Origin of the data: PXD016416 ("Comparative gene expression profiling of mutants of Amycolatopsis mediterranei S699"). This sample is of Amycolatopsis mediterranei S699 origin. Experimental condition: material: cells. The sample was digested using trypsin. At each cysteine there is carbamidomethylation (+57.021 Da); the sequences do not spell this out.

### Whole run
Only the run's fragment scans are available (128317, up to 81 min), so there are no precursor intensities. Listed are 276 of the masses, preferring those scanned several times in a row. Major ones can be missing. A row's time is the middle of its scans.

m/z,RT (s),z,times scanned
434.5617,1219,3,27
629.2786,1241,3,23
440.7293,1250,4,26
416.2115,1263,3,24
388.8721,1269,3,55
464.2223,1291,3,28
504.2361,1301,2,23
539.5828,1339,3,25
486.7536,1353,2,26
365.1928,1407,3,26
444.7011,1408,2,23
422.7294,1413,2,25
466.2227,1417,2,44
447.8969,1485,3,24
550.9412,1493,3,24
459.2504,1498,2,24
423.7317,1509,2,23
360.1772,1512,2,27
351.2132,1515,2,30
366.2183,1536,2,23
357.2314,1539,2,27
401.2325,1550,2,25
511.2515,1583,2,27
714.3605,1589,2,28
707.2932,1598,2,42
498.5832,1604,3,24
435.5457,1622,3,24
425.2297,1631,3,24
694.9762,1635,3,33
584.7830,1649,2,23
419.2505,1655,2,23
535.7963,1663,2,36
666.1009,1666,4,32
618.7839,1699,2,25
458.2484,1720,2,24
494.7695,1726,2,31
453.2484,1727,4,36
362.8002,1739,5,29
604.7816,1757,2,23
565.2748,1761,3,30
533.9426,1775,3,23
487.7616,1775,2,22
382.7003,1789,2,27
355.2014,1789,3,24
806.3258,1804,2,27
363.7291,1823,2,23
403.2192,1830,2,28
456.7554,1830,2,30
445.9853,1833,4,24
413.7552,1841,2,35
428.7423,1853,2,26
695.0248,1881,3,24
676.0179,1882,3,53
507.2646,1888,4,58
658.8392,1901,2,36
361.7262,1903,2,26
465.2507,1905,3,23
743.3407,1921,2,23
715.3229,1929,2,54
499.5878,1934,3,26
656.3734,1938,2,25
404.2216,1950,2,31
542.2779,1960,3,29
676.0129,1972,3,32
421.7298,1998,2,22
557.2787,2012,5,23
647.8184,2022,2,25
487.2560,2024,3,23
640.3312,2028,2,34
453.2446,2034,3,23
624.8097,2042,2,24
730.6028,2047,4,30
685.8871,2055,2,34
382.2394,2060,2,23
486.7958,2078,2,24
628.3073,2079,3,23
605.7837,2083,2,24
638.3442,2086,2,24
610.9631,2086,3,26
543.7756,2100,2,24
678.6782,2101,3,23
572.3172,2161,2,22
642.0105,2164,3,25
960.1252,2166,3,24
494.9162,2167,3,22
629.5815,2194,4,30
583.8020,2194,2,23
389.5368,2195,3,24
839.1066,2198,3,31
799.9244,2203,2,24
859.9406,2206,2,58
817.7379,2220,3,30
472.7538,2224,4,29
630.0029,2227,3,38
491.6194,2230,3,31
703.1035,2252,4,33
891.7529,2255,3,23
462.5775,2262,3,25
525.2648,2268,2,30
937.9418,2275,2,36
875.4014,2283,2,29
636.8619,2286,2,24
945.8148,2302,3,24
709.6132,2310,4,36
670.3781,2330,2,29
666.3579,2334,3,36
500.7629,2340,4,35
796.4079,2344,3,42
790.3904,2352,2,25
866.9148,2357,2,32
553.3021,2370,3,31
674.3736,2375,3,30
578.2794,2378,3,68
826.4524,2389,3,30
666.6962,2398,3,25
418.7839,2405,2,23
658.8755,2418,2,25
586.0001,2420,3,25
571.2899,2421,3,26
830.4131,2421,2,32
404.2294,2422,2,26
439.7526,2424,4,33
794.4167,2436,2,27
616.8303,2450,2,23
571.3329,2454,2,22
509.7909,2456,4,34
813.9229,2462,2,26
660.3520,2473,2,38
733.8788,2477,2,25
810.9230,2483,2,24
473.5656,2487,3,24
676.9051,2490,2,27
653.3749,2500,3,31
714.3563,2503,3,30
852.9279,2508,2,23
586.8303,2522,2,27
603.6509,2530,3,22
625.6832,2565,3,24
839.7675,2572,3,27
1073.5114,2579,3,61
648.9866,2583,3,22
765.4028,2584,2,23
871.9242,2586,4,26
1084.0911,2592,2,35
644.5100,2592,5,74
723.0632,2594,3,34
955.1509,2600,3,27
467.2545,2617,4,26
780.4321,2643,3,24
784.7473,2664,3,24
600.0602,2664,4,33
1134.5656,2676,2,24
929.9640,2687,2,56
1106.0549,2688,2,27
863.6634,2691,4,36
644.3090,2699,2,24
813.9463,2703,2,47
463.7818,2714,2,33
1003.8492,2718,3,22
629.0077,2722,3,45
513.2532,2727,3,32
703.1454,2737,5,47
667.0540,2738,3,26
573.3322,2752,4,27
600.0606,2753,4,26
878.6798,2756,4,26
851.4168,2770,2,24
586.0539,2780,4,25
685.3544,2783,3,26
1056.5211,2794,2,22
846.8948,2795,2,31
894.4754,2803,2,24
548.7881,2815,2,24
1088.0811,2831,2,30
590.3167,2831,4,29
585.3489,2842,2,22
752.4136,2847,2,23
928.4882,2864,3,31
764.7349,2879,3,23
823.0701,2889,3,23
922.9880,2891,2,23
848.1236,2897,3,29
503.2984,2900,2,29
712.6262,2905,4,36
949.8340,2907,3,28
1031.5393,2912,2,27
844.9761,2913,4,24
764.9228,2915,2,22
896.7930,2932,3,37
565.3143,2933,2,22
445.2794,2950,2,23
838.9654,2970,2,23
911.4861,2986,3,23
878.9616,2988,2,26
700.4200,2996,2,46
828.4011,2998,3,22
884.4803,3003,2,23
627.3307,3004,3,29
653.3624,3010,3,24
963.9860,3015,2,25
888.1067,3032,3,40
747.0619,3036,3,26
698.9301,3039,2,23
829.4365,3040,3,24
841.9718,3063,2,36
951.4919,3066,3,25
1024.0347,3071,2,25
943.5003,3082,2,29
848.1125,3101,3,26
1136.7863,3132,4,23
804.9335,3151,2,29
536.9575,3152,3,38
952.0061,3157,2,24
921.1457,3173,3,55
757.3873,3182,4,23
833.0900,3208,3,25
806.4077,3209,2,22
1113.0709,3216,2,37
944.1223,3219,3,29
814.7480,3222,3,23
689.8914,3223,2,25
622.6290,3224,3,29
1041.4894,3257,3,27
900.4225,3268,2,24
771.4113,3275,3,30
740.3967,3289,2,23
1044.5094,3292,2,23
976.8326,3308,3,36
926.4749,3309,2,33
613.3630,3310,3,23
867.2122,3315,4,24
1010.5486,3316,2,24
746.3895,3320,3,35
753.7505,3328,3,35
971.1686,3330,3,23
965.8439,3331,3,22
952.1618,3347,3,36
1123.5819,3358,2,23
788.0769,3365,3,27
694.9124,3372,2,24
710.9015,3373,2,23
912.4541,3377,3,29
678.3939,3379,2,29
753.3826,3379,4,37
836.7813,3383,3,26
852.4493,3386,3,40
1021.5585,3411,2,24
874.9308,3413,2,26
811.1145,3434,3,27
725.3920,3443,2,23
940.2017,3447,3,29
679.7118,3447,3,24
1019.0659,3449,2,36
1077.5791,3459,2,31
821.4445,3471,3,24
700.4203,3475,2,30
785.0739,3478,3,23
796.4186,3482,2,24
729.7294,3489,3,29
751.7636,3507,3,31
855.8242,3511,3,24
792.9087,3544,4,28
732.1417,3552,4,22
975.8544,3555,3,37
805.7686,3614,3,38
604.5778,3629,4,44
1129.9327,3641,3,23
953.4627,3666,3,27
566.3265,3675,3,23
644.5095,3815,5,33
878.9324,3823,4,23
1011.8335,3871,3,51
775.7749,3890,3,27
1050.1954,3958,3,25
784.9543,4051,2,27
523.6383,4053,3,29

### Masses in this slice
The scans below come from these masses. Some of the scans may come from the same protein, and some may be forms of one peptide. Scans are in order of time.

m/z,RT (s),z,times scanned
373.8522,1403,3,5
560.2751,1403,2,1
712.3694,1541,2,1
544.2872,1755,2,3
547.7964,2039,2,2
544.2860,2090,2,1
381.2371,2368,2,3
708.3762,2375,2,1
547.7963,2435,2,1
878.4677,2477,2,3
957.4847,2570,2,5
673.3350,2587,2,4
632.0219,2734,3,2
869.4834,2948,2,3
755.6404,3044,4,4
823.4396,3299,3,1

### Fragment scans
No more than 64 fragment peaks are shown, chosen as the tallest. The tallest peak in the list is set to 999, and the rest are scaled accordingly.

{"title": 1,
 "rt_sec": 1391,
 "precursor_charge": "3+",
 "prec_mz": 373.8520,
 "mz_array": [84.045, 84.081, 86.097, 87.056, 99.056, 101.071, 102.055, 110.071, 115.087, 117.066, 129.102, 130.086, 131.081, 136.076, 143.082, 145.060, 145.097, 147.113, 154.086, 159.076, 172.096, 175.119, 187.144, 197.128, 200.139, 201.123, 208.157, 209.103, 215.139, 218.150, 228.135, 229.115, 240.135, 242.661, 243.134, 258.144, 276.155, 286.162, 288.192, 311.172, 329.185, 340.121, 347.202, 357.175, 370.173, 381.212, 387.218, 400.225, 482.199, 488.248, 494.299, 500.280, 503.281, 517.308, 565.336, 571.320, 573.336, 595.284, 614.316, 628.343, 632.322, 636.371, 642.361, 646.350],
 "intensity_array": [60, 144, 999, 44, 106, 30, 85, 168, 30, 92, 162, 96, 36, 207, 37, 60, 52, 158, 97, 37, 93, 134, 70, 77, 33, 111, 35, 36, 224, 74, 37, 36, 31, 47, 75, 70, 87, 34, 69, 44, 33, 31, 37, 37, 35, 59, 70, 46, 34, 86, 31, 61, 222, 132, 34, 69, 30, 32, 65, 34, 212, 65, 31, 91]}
Ions assigned:
mz,ion
84.081,Imm-K-NH3
86.097,Imm-L/I
110.071,Imm-H
115.087,internal AA-CO
117.066,a_2
129.102,y_1-H2O
130.086,y_1-NH3
136.076,Imm-Y
143.082,internal AA
145.060,b_2
147.113,y_1
200.139,y_2-H2O
201.123,y_2-NH3
209.103,internal HA
218.150,y_2
370.173,b_8 2+
381.212,y_3
387.218,y_7 2+
488.248,y_9 2+
494.299,y_4
565.336,y_5
636.371,y_6
Assignment: GSSDHAALYAK [0.99]

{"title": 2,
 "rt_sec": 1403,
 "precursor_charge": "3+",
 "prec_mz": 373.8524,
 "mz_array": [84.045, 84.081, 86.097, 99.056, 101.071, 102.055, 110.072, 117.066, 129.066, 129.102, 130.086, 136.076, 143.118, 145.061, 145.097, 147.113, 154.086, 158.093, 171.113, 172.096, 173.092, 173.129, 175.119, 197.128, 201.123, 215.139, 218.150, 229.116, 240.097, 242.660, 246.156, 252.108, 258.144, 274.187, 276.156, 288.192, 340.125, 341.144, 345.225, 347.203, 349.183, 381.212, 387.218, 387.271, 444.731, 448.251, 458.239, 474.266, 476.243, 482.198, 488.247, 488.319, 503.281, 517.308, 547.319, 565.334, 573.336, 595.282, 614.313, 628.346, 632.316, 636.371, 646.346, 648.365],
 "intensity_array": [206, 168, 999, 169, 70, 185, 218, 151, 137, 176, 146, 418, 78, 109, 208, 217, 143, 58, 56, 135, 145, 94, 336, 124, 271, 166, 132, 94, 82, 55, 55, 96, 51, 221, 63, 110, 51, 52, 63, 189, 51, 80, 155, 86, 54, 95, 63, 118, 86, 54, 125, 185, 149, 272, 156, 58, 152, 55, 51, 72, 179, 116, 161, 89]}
Same precursor as scan 1 and at about the same time. Recurring here: scan 1's b_2, y_1, y_2, y_3, y_5, y_6, y_7 2+ and y_9 2+.
Ions assigned:
mz,ion
84.081,Imm-K-NH3
86.097,Imm-L/I
110.072,Imm-H
117.066,a_2
129.102,y_1-H2O
130.086,y_1-NH3
136.076,Imm-Y
145.061,b_2
147.113,y_1
201.123,y_2-NH3
218.150,y_2
340.125,internal SDH
381.212,y_3
387.218,y_7 2+
444.731,y_8 2+
488.247,y_9 2+
565.334,y_5
636.371,y_6
Assignment: GSSDHAALYAK [0.99]

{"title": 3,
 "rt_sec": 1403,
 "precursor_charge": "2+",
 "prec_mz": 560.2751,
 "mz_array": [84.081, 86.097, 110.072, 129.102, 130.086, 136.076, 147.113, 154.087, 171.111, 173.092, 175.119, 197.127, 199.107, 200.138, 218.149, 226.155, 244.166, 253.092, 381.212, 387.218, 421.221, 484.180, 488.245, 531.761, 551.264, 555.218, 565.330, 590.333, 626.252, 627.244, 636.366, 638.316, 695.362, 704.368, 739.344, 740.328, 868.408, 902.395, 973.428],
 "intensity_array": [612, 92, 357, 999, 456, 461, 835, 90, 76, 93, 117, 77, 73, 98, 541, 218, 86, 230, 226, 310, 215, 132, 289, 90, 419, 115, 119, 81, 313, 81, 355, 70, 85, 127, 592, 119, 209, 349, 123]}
The same neutral mass as scan 2, at another charge and at about the same time. Shared peaks include that scan's y_1, y_2, y_3, y_5, y_6, y_7 2+ and y_9 2+.
Ions assigned:
mz,ion
84.081,Imm-K-NH3
86.097,Imm-L/I
110.072,Imm-H
129.102,y_1-H2O
130.086,y_1-NH3
136.076,Imm-Y
147.113,y_1
200.138,y_2-H2O
218.149,y_2
253.092,internal DH
381.212,y_3
387.218,y_7 2+
484.180,b_5
488.245,y_9 2+
531.761,y_10 2+
551.264,parent-H2O 2+
555.218,b_6
565.330,y_5
626.252,b_7
636.366,y_6
739.344,b_8
902.395,b_9
973.428,b_10
Assignment: GSSDHAALYAK [0.99]

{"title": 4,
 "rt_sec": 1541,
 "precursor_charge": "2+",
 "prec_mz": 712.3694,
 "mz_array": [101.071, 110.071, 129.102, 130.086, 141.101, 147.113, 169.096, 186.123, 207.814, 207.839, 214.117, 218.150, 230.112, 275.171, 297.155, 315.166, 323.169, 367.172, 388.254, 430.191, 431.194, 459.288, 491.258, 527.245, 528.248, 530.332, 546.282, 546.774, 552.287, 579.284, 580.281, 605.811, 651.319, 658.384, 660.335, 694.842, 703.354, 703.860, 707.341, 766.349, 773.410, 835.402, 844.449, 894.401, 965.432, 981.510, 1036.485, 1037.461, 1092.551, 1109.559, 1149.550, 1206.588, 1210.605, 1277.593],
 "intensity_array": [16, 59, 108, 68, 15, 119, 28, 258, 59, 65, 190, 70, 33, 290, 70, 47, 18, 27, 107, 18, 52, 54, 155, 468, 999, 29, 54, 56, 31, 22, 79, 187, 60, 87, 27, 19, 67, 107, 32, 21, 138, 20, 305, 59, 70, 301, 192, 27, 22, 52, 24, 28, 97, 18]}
Ions assigned:
mz,ion
101.071,Imm-Q
110.071,Imm-H
129.102,y_1-H2O
130.086,y_1-NH3
147.113,y_1
186.123,a_2
214.117,b_2
218.150,y_2
230.112,internal TQ
275.171,y_3
297.155,b_3-H2O
315.166,b_3
367.172,internal TQH
388.254,y_4
459.288,y_5
491.258,y_11 2+
530.332,y_6
546.282,y_12-H2O 2+
546.774,y_12-NH3 2+
552.287,a_5
580.281,b_5
605.811,y_13 2+
651.319,b_6
658.384,y_8
703.354,parent-H2O 2+
703.860,parent-NH3 2+
766.349,b_7
773.410,y_9
844.449,y_10
894.401,b_9
965.432,b_10
981.510,y_11
1036.485,b_11
1092.551,y_12-NH3
1109.559,y_12
1149.550,b_12
1206.588,b_13
1210.605,y_13
Assignment: NVTQHADGAAAIGAK [0.99]

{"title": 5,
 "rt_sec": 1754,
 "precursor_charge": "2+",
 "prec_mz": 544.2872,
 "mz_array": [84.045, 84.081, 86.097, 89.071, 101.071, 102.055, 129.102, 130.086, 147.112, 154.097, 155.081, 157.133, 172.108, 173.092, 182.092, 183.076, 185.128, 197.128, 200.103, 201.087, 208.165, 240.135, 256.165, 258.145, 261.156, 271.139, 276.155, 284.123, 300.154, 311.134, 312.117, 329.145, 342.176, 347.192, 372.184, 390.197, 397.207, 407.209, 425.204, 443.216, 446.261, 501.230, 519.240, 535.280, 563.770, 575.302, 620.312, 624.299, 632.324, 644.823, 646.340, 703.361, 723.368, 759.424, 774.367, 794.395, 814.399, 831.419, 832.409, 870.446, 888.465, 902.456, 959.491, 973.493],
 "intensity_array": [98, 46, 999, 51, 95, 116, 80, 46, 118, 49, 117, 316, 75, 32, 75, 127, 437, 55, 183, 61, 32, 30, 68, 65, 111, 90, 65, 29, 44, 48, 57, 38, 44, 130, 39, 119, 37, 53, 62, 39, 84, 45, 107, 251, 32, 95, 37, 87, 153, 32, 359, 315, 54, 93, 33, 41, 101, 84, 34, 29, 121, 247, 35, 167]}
Ions assigned:
mz,ion
84.045,Imm-E-H2O
84.081,Imm-K-NH3
86.097,Imm-L/I
101.071,a_1
102.055,Imm-E
129.102,y_1-H2O
130.086,y_1-NH3
147.112,y_1
172.108,a_2
173.092,internal AE-CO
182.092,b_2-H2O
183.076,b_2-NH3
200.103,b_2
201.087,internal AE
258.145,y_2-H2O
276.155,y_2
300.154,internal AEV
311.134,b_3-H2O
312.117,b_3-NH3
329.145,b_3
347.192,y_3
425.204,b_4-NH3
443.216,internal EIAE
446.261,y_4
535.280,parent-H2O 2+
575.302,y_5
624.299,b_6-H2O
646.340,y_6
723.368,b_7-H2O
759.424,y_7
888.465,y_8
Assignment: QAEIAEVAEK [0.99]
Further peaks fit a co-eluting peptide: IAAQALEEGGK [z=2] - b_2 185.128, b_3 256.165, y_3 261.156, y_4 390.197, y_5 519.240, y_6 632.324, y_7 703.361, y_8 831.419, y_9 902.456, y_10 973.493

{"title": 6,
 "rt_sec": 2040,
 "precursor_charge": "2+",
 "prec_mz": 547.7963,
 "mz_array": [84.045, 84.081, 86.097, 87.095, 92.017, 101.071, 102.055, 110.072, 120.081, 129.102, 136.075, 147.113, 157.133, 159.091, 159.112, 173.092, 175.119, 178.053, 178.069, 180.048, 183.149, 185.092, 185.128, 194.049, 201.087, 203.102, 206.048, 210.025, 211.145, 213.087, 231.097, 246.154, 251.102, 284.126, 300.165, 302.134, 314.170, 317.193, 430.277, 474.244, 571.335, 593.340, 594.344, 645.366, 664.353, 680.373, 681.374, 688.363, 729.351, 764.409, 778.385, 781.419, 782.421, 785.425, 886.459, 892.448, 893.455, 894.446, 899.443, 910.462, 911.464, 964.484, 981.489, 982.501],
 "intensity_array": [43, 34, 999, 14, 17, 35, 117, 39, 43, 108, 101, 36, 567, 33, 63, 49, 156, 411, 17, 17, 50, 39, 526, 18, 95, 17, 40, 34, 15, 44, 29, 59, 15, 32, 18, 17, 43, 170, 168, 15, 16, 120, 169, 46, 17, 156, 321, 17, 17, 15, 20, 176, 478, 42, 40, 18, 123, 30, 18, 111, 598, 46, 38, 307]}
Ions assigned:
mz,ion
84.045,Imm-E-H2O
86.097,Imm-L/I
102.055,Imm-E
136.075,Imm-Y
157.133,a_2
173.092,internal AE-CO
175.119,y_1
185.128,b_2
201.087,internal AE
203.102,internal ET-CO
213.087,internal ET-H2O
231.097,internal ET
246.154,y_2
251.102,internal SY
284.126,internal AET-H2O
300.165,y_3-NH3
302.134,internal AET
314.170,b_3
317.193,y_3
430.277,y_4
593.340,y_5
680.373,y_6
781.419,y_7
892.448,y_8-H2O
910.462,y_8
981.489,y_9
Assignment: LAETSYLAAR [0.99]

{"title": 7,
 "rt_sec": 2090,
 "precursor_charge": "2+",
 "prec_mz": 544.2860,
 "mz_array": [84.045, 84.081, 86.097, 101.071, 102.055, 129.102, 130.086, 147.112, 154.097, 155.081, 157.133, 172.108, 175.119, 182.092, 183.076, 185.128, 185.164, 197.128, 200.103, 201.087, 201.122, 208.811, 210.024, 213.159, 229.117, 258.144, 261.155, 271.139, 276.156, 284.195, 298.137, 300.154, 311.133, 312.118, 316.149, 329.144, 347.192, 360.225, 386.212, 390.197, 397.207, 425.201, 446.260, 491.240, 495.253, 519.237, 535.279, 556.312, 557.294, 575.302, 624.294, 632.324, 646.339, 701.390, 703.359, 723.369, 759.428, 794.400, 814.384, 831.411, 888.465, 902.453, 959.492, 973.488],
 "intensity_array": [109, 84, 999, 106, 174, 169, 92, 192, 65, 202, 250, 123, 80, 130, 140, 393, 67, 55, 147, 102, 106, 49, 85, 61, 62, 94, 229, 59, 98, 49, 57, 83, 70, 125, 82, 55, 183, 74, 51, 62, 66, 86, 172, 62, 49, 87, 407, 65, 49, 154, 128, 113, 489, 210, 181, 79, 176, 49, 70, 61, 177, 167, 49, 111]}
The same precursor as scan 5, but 6 min later. Recurring here: that scan's y_1, y_2, y_3, y_4, y_5, y_6, y_7 and y_8.
Ions assigned:
mz,ion
84.045,Imm-E-H2O
84.081,Imm-K-NH3
86.097,Imm-L/I
101.071,a_1
102.055,Imm-E
129.102,y_1-H2O
130.086,y_1-NH3
147.112,y_1
172.108,a_2
182.092,b_2-H2O
183.076,b_2-NH3
200.103,b_2
201.087,internal AE
201.122,internal EV-CO
229.117,internal EV
258.144,y_2-H2O
276.156,y_2
300.154,internal AEV
311.133,b_3-H2O
312.118,b_3-NH3
329.144,b_3
347.192,y_3
425.201,b_4-NH3
446.260,y_4
495.253,b_5-H2O
535.279,parent-H2O 2+
557.294,y_5-H2O
575.302,y_5
624.294,b_6-H2O
646.339,y_6
723.369,b_7-H2O
759.428,y_7
794.400,b_8-H2O
888.465,y_8
Assignment: QAEIAEVAEK [0.99]
Further peaks fit a co-eluting peptide: IAAQALEEGGK [z=2] - b_2 185.128, y_3 261.155, y_4 390.197, y_5 519.237, y_6 632.324, y_7 703.359, y_9 902.453, y_10 973.488

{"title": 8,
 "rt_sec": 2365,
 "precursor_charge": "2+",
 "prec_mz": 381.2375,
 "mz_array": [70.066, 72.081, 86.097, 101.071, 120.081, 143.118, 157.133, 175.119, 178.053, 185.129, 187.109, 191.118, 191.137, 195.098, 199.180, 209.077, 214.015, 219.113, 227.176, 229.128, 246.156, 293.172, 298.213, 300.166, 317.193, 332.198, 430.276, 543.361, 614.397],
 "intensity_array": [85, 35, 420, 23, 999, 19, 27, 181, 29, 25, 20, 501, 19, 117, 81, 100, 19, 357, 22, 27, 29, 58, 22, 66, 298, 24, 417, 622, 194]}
Ions assigned:
mz,ion
86.097,Imm-L/I
120.081,Imm-F
157.133,internal AL-CO
175.119,y_1
185.129,internal AL
191.118,a_2
199.180,internal LL-CO
219.113,b_2
227.176,internal LL
229.128,y_2-NH3
246.156,y_2
298.213,internal ALL
300.166,y_3-NH3
317.193,y_3
332.198,b_3
430.276,y_4
543.361,y_5
614.397,y_6
Assignment: FALLAAR [0.99]

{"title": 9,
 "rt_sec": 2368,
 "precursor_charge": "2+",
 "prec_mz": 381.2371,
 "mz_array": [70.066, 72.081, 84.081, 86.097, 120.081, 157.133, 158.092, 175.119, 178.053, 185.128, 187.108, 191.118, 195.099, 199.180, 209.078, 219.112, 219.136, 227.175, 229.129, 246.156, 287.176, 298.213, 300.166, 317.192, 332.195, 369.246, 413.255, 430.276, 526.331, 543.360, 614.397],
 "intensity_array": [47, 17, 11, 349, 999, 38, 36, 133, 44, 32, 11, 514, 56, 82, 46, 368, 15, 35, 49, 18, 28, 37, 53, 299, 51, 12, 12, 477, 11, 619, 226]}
The same precursor as scan 8 and at about the same time. Shared peaks include that scan's b_2, b_3, y_1, y_2, y_3, y_4, y_5 and y_6.
Ions assigned:
mz,ion
86.097,Imm-L/I
120.081,Imm-F
157.133,internal AL-CO
158.092,y_1-NH3
175.119,y_1
185.128,internal AL
191.118,a_2
199.180,internal LL-CO
219.112,b_2
227.175,internal LL
229.129,y_2-NH3
246.156,y_2
298.213,internal ALL
300.166,y_3-NH3
317.192,y_3
332.195,b_3
369.246,internal ALLA
413.255,y_4-NH3
430.276,y_4
526.331,y_5-NH3
543.360,y_5
614.397,y_6
Assignment: FALLAAR [0.99]

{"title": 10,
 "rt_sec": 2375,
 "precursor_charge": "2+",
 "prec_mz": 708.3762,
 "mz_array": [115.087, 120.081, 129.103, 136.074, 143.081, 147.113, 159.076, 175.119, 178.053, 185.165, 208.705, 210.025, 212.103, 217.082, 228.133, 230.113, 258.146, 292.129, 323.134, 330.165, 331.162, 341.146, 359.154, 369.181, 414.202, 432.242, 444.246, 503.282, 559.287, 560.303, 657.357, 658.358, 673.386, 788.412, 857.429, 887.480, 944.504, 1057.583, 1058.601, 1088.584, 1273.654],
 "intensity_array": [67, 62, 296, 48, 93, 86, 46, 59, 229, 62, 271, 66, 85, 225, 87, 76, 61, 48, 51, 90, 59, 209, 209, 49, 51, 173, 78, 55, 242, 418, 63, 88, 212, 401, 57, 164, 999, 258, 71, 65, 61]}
Ions assigned:
mz,ion
115.087,a_2
129.103,y_1-H2O
143.081,b_2
147.113,y_1
159.076,internal AS
212.103,b_3-H2O
217.082,internal SE
228.133,internal AGV
230.113,b_3
258.146,y_2-H2O
330.165,internal SEL
331.162,a_4
341.146,b_4-H2O
359.154,b_4
432.242,y_4
444.246,y_9 2+
503.282,y_5
560.303,y_6
673.386,y_7
788.412,y_8
887.480,y_9
944.504,y_10
1057.583,y_11
1273.654,y_13
Assignment: AASELGVDIGAGVEK [0.99]

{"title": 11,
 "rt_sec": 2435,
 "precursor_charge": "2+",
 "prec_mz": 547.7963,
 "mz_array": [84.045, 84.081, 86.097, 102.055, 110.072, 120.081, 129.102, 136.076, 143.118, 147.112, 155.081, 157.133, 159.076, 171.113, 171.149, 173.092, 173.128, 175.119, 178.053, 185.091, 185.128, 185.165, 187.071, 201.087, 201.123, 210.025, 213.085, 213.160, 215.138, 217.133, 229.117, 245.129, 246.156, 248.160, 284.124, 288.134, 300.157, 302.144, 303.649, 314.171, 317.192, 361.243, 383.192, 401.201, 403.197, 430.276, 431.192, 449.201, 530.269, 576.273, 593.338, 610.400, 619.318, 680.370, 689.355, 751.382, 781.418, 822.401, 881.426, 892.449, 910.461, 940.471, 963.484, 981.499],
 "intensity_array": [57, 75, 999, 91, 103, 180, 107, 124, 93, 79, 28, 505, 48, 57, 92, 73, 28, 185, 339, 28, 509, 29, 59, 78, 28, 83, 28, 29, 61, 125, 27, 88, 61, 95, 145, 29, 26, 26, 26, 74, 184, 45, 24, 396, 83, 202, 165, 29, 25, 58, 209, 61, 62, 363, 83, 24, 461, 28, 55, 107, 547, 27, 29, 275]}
Same precursor as scan 6, but 7 min later. The peaks in common include scan 6's y_2, y_3, y_4, y_5, y_6, y_7, y_8 and y_9.
Ions assigned:
mz,ion
84.045,Imm-E-H2O
86.097,Imm-L/I
102.055,Imm-E
136.076,Imm-Y
157.133,a_2
173.092,internal AE-CO
175.119,y_1
185.128,b_2
201.087,internal AE
246.156,y_2
314.171,b_3
317.192,y_3
430.276,y_4
593.338,y_5
680.370,y_6
781.418,y_7
892.449,y_8-H2O
910.461,y_8
963.484,y_9-H2O
981.499,y_9
Assignment: LAETSYLAAR [0.99]

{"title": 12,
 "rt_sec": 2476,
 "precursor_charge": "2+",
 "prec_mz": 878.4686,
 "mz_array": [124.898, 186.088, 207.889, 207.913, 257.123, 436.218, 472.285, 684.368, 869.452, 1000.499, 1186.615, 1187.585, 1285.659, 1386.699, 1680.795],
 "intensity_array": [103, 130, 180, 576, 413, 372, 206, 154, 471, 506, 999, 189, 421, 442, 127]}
Ions assigned:
mz,ion
186.088,b_2
257.123,b_3
472.285,y_4
684.368,y_6
869.452,parent-H2O 2+
1000.499,y_9
1186.615,y_11
1285.659,y_12
1386.699,y_13
Assignment: QGALTVSVTNTPDSPLR [0.99]

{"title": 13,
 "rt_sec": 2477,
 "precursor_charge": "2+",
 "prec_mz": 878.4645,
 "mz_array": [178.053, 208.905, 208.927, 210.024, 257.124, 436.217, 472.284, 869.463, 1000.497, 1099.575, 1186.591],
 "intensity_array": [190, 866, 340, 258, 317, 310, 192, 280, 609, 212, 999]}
Same precursor as scan 12 and at about the same time. Recurring here: scan 12's b_3, y_4, y_9 and y_11.
Ions assigned:
mz,ion
257.124,b_3
472.284,y_4
869.463,parent-H2O 2+
1000.497,y_9
1099.575,y_10
1186.591,y_11
Assignment: QGALTVSVTNTPDSPLR [0.90]

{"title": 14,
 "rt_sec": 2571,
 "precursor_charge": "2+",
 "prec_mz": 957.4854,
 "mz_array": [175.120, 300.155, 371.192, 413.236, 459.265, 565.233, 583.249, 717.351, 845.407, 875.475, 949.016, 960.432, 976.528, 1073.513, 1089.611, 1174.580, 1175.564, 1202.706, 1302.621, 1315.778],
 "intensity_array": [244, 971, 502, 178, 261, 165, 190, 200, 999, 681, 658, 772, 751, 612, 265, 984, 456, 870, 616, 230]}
Ions assigned:
mz,ion
175.120,y_1
300.155,b_3
371.192,internal GELA
413.236,b_4
459.265,y_4
717.351,y_6
845.407,y_8
960.432,y_9
1073.513,y_10
1174.580,y_11
1302.621,y_12
Assignment: IGELAQQTLDGAEEGVQR [0.99]
Further peaks fit a co-eluting peptide: QQGANTILITPSSSTGVLK [z=2] - y_9 875.475, y_10 976.528, y_11 1089.611, y_13 1315.778

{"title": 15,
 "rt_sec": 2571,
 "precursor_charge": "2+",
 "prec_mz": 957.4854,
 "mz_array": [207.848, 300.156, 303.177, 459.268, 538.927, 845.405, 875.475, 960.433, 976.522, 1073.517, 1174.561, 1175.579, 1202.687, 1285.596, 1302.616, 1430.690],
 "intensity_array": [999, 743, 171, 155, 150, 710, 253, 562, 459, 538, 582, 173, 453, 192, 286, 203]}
Same precursor as scan 14 and at about the same time. The peaks in common include scan 14's b_3, y_4, y_8, y_9, y_10, y_11 and y_12.
Ions assigned:
mz,ion
300.156,b_3
303.177,y_2
459.268,y_4
845.405,y_8
960.433,y_9
1073.517,y_10
1174.561,y_11
1285.596,y_12-NH3
1302.616,y_12
1430.690,y_13
Assignment: IGELAQQTLDGAEEGVQR [0.99]

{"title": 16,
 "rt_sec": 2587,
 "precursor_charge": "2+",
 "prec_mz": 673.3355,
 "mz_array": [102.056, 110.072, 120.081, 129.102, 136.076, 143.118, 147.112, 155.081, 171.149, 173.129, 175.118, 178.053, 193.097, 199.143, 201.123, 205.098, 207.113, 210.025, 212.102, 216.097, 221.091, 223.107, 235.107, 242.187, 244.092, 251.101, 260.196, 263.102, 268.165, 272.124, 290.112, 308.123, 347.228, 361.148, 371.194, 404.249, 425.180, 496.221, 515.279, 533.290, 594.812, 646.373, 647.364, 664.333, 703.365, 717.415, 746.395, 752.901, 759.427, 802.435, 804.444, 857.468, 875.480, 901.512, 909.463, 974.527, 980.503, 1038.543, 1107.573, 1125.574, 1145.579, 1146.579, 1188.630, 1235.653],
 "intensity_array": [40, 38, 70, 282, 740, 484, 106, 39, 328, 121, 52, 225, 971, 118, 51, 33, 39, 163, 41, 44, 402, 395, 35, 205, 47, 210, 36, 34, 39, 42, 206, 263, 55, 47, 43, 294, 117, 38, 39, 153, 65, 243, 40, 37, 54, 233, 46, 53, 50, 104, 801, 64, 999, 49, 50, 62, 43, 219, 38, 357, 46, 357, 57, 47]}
Ions assigned:
mz,ion
102.056,Imm-E
129.102,y_1-H2O
136.076,Imm-Y
147.112,y_1
173.129,internal SL-CO
193.097,a_2
201.123,internal SL
207.113,internal YA-CO
221.091,b_2
223.107,internal YS-CO
235.107,internal YA
242.187,y_2-H2O
251.101,internal YS
260.196,y_2
290.112,b_3-H2O
308.123,b_3
347.228,y_3
371.194,internal ALEG
404.249,y_4
515.279,y_5-H2O
533.290,y_5
646.373,y_6
664.333,parent-H2O 2+
717.415,y_7
804.444,y_8
857.468,y_9-H2O
875.480,y_9
1038.543,y_10
1107.573,y_11-H2O
1125.574,y_11
Assignment: GYSYASALEGSLK [0.99]

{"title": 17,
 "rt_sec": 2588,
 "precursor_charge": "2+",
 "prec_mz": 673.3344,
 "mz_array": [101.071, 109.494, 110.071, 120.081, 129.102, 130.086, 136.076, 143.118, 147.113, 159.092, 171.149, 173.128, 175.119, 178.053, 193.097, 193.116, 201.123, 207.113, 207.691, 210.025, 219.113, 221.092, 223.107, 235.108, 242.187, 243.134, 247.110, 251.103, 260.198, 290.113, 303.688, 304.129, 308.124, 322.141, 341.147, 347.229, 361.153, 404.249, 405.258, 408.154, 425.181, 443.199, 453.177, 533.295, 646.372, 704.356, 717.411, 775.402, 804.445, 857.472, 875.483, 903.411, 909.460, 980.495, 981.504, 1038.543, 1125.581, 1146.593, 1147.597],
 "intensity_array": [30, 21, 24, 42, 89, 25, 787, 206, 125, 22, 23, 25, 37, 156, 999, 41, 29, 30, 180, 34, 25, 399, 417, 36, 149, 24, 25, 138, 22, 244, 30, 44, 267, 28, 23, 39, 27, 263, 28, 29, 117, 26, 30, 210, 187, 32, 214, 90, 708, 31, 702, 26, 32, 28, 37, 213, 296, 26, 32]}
Same precursor as scan 16 and at about the same time. Shared peaks include that scan's y_4, y_5, y_6, y_7, y_8, y_9, y_10 and y_11.
Ions assigned:
mz,ion
129.102,y_1-H2O
130.086,y_1-NH3
136.076,Imm-Y
147.113,y_1
173.128,internal SL-CO
193.097,a_2
201.123,internal SL
207.113,internal YA-CO
221.092,b_2
223.107,internal YS-CO
235.108,internal YA
242.187,y_2-H2O
243.134,internal LE
251.103,internal YS
260.198,y_2
290.113,b_3-H2O
304.129,internal SYA-H2O
308.124,b_3
322.141,internal SYA
347.229,y_3
404.249,y_4
453.177,b_4-H2O
533.295,y_5
646.372,y_6
717.411,y_7
804.445,y_8
857.472,y_9-H2O
875.483,y_9
1038.543,y_10
1125.581,y_11
Assignment: GYSYASALEGSLK [0.99]

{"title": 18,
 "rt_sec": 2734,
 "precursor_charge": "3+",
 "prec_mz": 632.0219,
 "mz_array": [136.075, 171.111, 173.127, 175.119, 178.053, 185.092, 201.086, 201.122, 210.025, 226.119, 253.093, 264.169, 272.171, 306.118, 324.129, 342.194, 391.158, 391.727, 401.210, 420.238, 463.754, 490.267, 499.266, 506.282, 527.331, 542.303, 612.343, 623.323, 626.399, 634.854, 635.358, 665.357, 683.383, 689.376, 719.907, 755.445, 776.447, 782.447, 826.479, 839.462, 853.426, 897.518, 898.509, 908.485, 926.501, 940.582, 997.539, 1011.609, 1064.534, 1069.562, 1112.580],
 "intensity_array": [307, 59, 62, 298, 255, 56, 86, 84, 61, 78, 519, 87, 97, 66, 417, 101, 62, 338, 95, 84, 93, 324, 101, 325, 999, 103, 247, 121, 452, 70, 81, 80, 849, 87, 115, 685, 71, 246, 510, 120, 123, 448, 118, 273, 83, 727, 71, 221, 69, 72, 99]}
Ions assigned:
mz,ion
171.111,internal AV
175.119,y_1
201.086,internal AE
264.169,y_5 2+
342.194,b_7 2+
391.727,b_8 2+
420.238,b_9 2+
463.754,b_10 2+
490.267,b_11-H2O 2+
499.266,b_5
527.331,y_5
612.343,b_6
626.399,y_6
683.383,b_7
755.445,y_7
782.447,b_8
826.479,y_8
839.462,b_9
897.518,y_9
898.509,a_10
908.485,b_10-H2O
926.501,b_10
997.539,b_11
Assignment: RGADVLAVGSAAAEVPAALR [0.99]

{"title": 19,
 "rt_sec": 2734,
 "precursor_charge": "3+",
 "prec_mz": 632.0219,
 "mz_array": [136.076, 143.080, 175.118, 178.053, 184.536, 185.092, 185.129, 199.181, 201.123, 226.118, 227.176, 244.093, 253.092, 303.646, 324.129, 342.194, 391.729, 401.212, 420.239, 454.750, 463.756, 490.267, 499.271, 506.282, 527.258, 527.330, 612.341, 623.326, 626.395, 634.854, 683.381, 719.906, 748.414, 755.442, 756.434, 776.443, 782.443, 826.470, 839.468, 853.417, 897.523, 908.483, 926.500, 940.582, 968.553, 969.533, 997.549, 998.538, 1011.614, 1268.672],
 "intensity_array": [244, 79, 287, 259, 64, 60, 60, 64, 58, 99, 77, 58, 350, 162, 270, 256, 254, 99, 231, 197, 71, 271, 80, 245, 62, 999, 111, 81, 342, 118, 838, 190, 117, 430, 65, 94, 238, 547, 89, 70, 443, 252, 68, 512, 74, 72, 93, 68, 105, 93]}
The same precursor as scan 18 and at about the same time. The peaks in common include that scan's b_10 2+, b_11, y_1, y_5, y_6, y_7, y_8 and y_9.
Ions assigned:
mz,ion
143.080,internal AA
175.118,y_1
185.129,internal LA
244.093,internal GAD
342.194,b_7 2+
391.729,b_8 2+
420.239,b_9 2+
454.750,b_10-H2O 2+
463.756,b_10 2+
490.267,b_11-H2O 2+
499.271,b_5
527.330,y_5
612.341,b_6
626.395,y_6
683.381,b_7
755.442,y_7
782.443,b_8
826.470,y_8
839.468,b_9
897.523,y_9
908.483,b_10-H2O
926.500,b_10
968.553,y_10
997.549,b_11
1268.672,b_14
Assignment: RGADVLAVGSAAAEVPAALR [0.99]

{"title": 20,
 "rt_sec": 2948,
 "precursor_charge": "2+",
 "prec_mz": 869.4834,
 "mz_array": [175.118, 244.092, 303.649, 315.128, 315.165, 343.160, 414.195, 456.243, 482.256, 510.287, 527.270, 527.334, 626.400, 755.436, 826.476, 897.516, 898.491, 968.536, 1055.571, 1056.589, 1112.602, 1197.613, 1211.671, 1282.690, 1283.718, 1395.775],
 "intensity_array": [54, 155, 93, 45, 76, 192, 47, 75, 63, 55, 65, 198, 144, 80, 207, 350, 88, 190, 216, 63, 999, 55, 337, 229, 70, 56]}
Relative to scan 18, this peptide measures about 156.09 Da lighter. Shared peaks include that scan's y_1, y_5, y_6, y_7, y_8 and y_9. Moved by the same mass: that scan's b_6 to 456.243 (b_5 here).
Ions assigned:
mz,ion
175.118,y_1
244.092,b_3
315.165,a_4
343.160,b_4
456.243,b_5
527.334,y_5
626.400,y_6
755.436,y_7
826.476,y_8
897.516,y_9
968.536,y_10
1055.571,y_11
1112.602,y_12
1211.671,y_13
1282.690,y_14
1395.775,y_15
Assignment: GADVLAVGSAAAEVPAALR [0.90]

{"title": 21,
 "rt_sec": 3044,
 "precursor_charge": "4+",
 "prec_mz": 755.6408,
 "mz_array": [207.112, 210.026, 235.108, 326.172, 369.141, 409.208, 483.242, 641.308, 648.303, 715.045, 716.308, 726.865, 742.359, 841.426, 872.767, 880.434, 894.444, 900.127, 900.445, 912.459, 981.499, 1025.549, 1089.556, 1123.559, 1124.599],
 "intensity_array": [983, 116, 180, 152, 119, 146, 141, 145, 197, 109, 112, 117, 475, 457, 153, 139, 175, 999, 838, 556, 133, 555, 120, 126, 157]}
Ions assigned:
mz,ion
207.112,a_2
235.108,b_2
483.242,y_5
641.308,y_7
742.359,y_8
841.426,y_9
894.444,y_10-H2O
900.127,y_29 3+
912.459,y_10
1025.549,y_11
1124.599,y_12
Assignment: AYSGADLLHGPVAAVDGETAVLAVTSAGHGGR [0.90]

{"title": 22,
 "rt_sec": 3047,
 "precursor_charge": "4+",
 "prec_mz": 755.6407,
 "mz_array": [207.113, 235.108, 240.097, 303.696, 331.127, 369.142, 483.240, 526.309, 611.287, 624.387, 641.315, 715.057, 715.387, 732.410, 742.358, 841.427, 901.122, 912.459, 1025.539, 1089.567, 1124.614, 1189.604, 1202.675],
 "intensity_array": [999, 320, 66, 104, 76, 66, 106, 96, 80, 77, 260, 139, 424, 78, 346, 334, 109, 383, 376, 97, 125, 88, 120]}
The same precursor as scan 21 and at about the same time. The peaks in common include scan 21's b_2, y_5, y_7, y_8, y_9, y_10, y_11 and y_12.
Ions assigned:
mz,ion
207.113,a_2
235.108,b_2
331.127,internal SGAD
483.240,y_5
641.315,y_7
742.358,y_8
841.427,y_9
912.459,y_10
1025.539,y_11
1124.614,y_12
Assignment: AYSGADLLHGPVAAVDGETAVLAVTSAGHGGR [0.90]

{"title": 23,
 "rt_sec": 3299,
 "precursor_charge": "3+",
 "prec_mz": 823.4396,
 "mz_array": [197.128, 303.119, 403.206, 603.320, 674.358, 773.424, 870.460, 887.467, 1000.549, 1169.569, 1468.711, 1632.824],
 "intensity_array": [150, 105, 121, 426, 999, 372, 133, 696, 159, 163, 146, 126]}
Ions assigned:
mz,ion
197.128,internal PV
403.206,y_3
603.320,y_5
674.358,y_6
773.424,y_7
887.467,y_8
1000.549,y_9
Assignment: ADPVEVFIHSPYLINVASLNNR [0.90]

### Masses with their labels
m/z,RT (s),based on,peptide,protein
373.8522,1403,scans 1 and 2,GSSDHAALYAK,Glucosamine-6-phosphate deaminase (A0A9R0UDT2)
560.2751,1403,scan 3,GSSDHAALYAK,Glucosamine-6-phosphate deaminase (A0A9R0UDT2)
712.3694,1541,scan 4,NVTQHADGAAAIGAK,Deoxyribonuclease IV (A0A9R0PHR4)
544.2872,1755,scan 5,QAEIAEVAEK,Glucosamine-6-phosphate deaminase (A0A9R0UDT2)
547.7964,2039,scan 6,LAETSYLAAR,Glucosamine-6-phosphate deaminase (A0A9R0UDT2)
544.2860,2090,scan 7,QAEIAEVAEK,Glucosamine-6-phosphate deaminase (A0A9R0UDT2)
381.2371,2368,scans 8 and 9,FALLAAR,Glucosamine-6-phosphate deaminase (A0A9R0UDT2)
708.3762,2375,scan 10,AASELGVDIGAGVEK,Glucosamine-6-phosphate deaminase (A0A9R0UDT2)
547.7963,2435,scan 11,LAETSYLAAR,Glucosamine-6-phosphate deaminase (A0A9R0UDT2)
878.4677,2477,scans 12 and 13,QGALTVSVTNTPDSPLR,Glucosamine-6-phosphate deaminase (A0A9R0UDT2)
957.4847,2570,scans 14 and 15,IGELAQQTLDGAEEGVQR,Glucosamine-6-phosphate deaminase (A0A9R0UDT2)
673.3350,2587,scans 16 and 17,GYSYASALEGSLK,Glucosamine-6-phosphate deaminase (A0A9R0UDT2)
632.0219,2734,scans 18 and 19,RGADVLAVGSAAAEVPAALR,Glucosamine-6-phosphate deaminase (A0A9R0UDT2)
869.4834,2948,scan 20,GADVLAVGSAAAEVPAALR,Glucosamine-6-phosphate deaminase (A0A9R0UDT2)
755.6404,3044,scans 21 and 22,AYSGADLLHGPVAAVDGETAVLAVTSAGHGGR,Glucosamine-6-phosphate deaminase (A0A9R0UDT2)
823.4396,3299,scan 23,ADPVEVFIHSPYLINVASLNNR,Deoxyribonuclease IV (A0A9R0PHR4)

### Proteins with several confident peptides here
- Scans 1, 2, 3, 5, 6, 7, 8, 9, 10, 11, 12, 13, 14, 15, 16, 17, 18, 19, 20, 21 and 22: 11 peptides of Glucosamine-6-phosphate deaminase (RAM_44060, A0A9R0UDT2). These scans cover residues 28-37, 45-62, 117-148, 181-198, 215-269 and 281-300 of its 347 residues.
- Scans 4 and 23: 2 peptides of Deoxyribonuclease IV (RAM_47650, A0A9R0PHR4). These scans cover residues 48-69 and 77-91 of its 257 residues.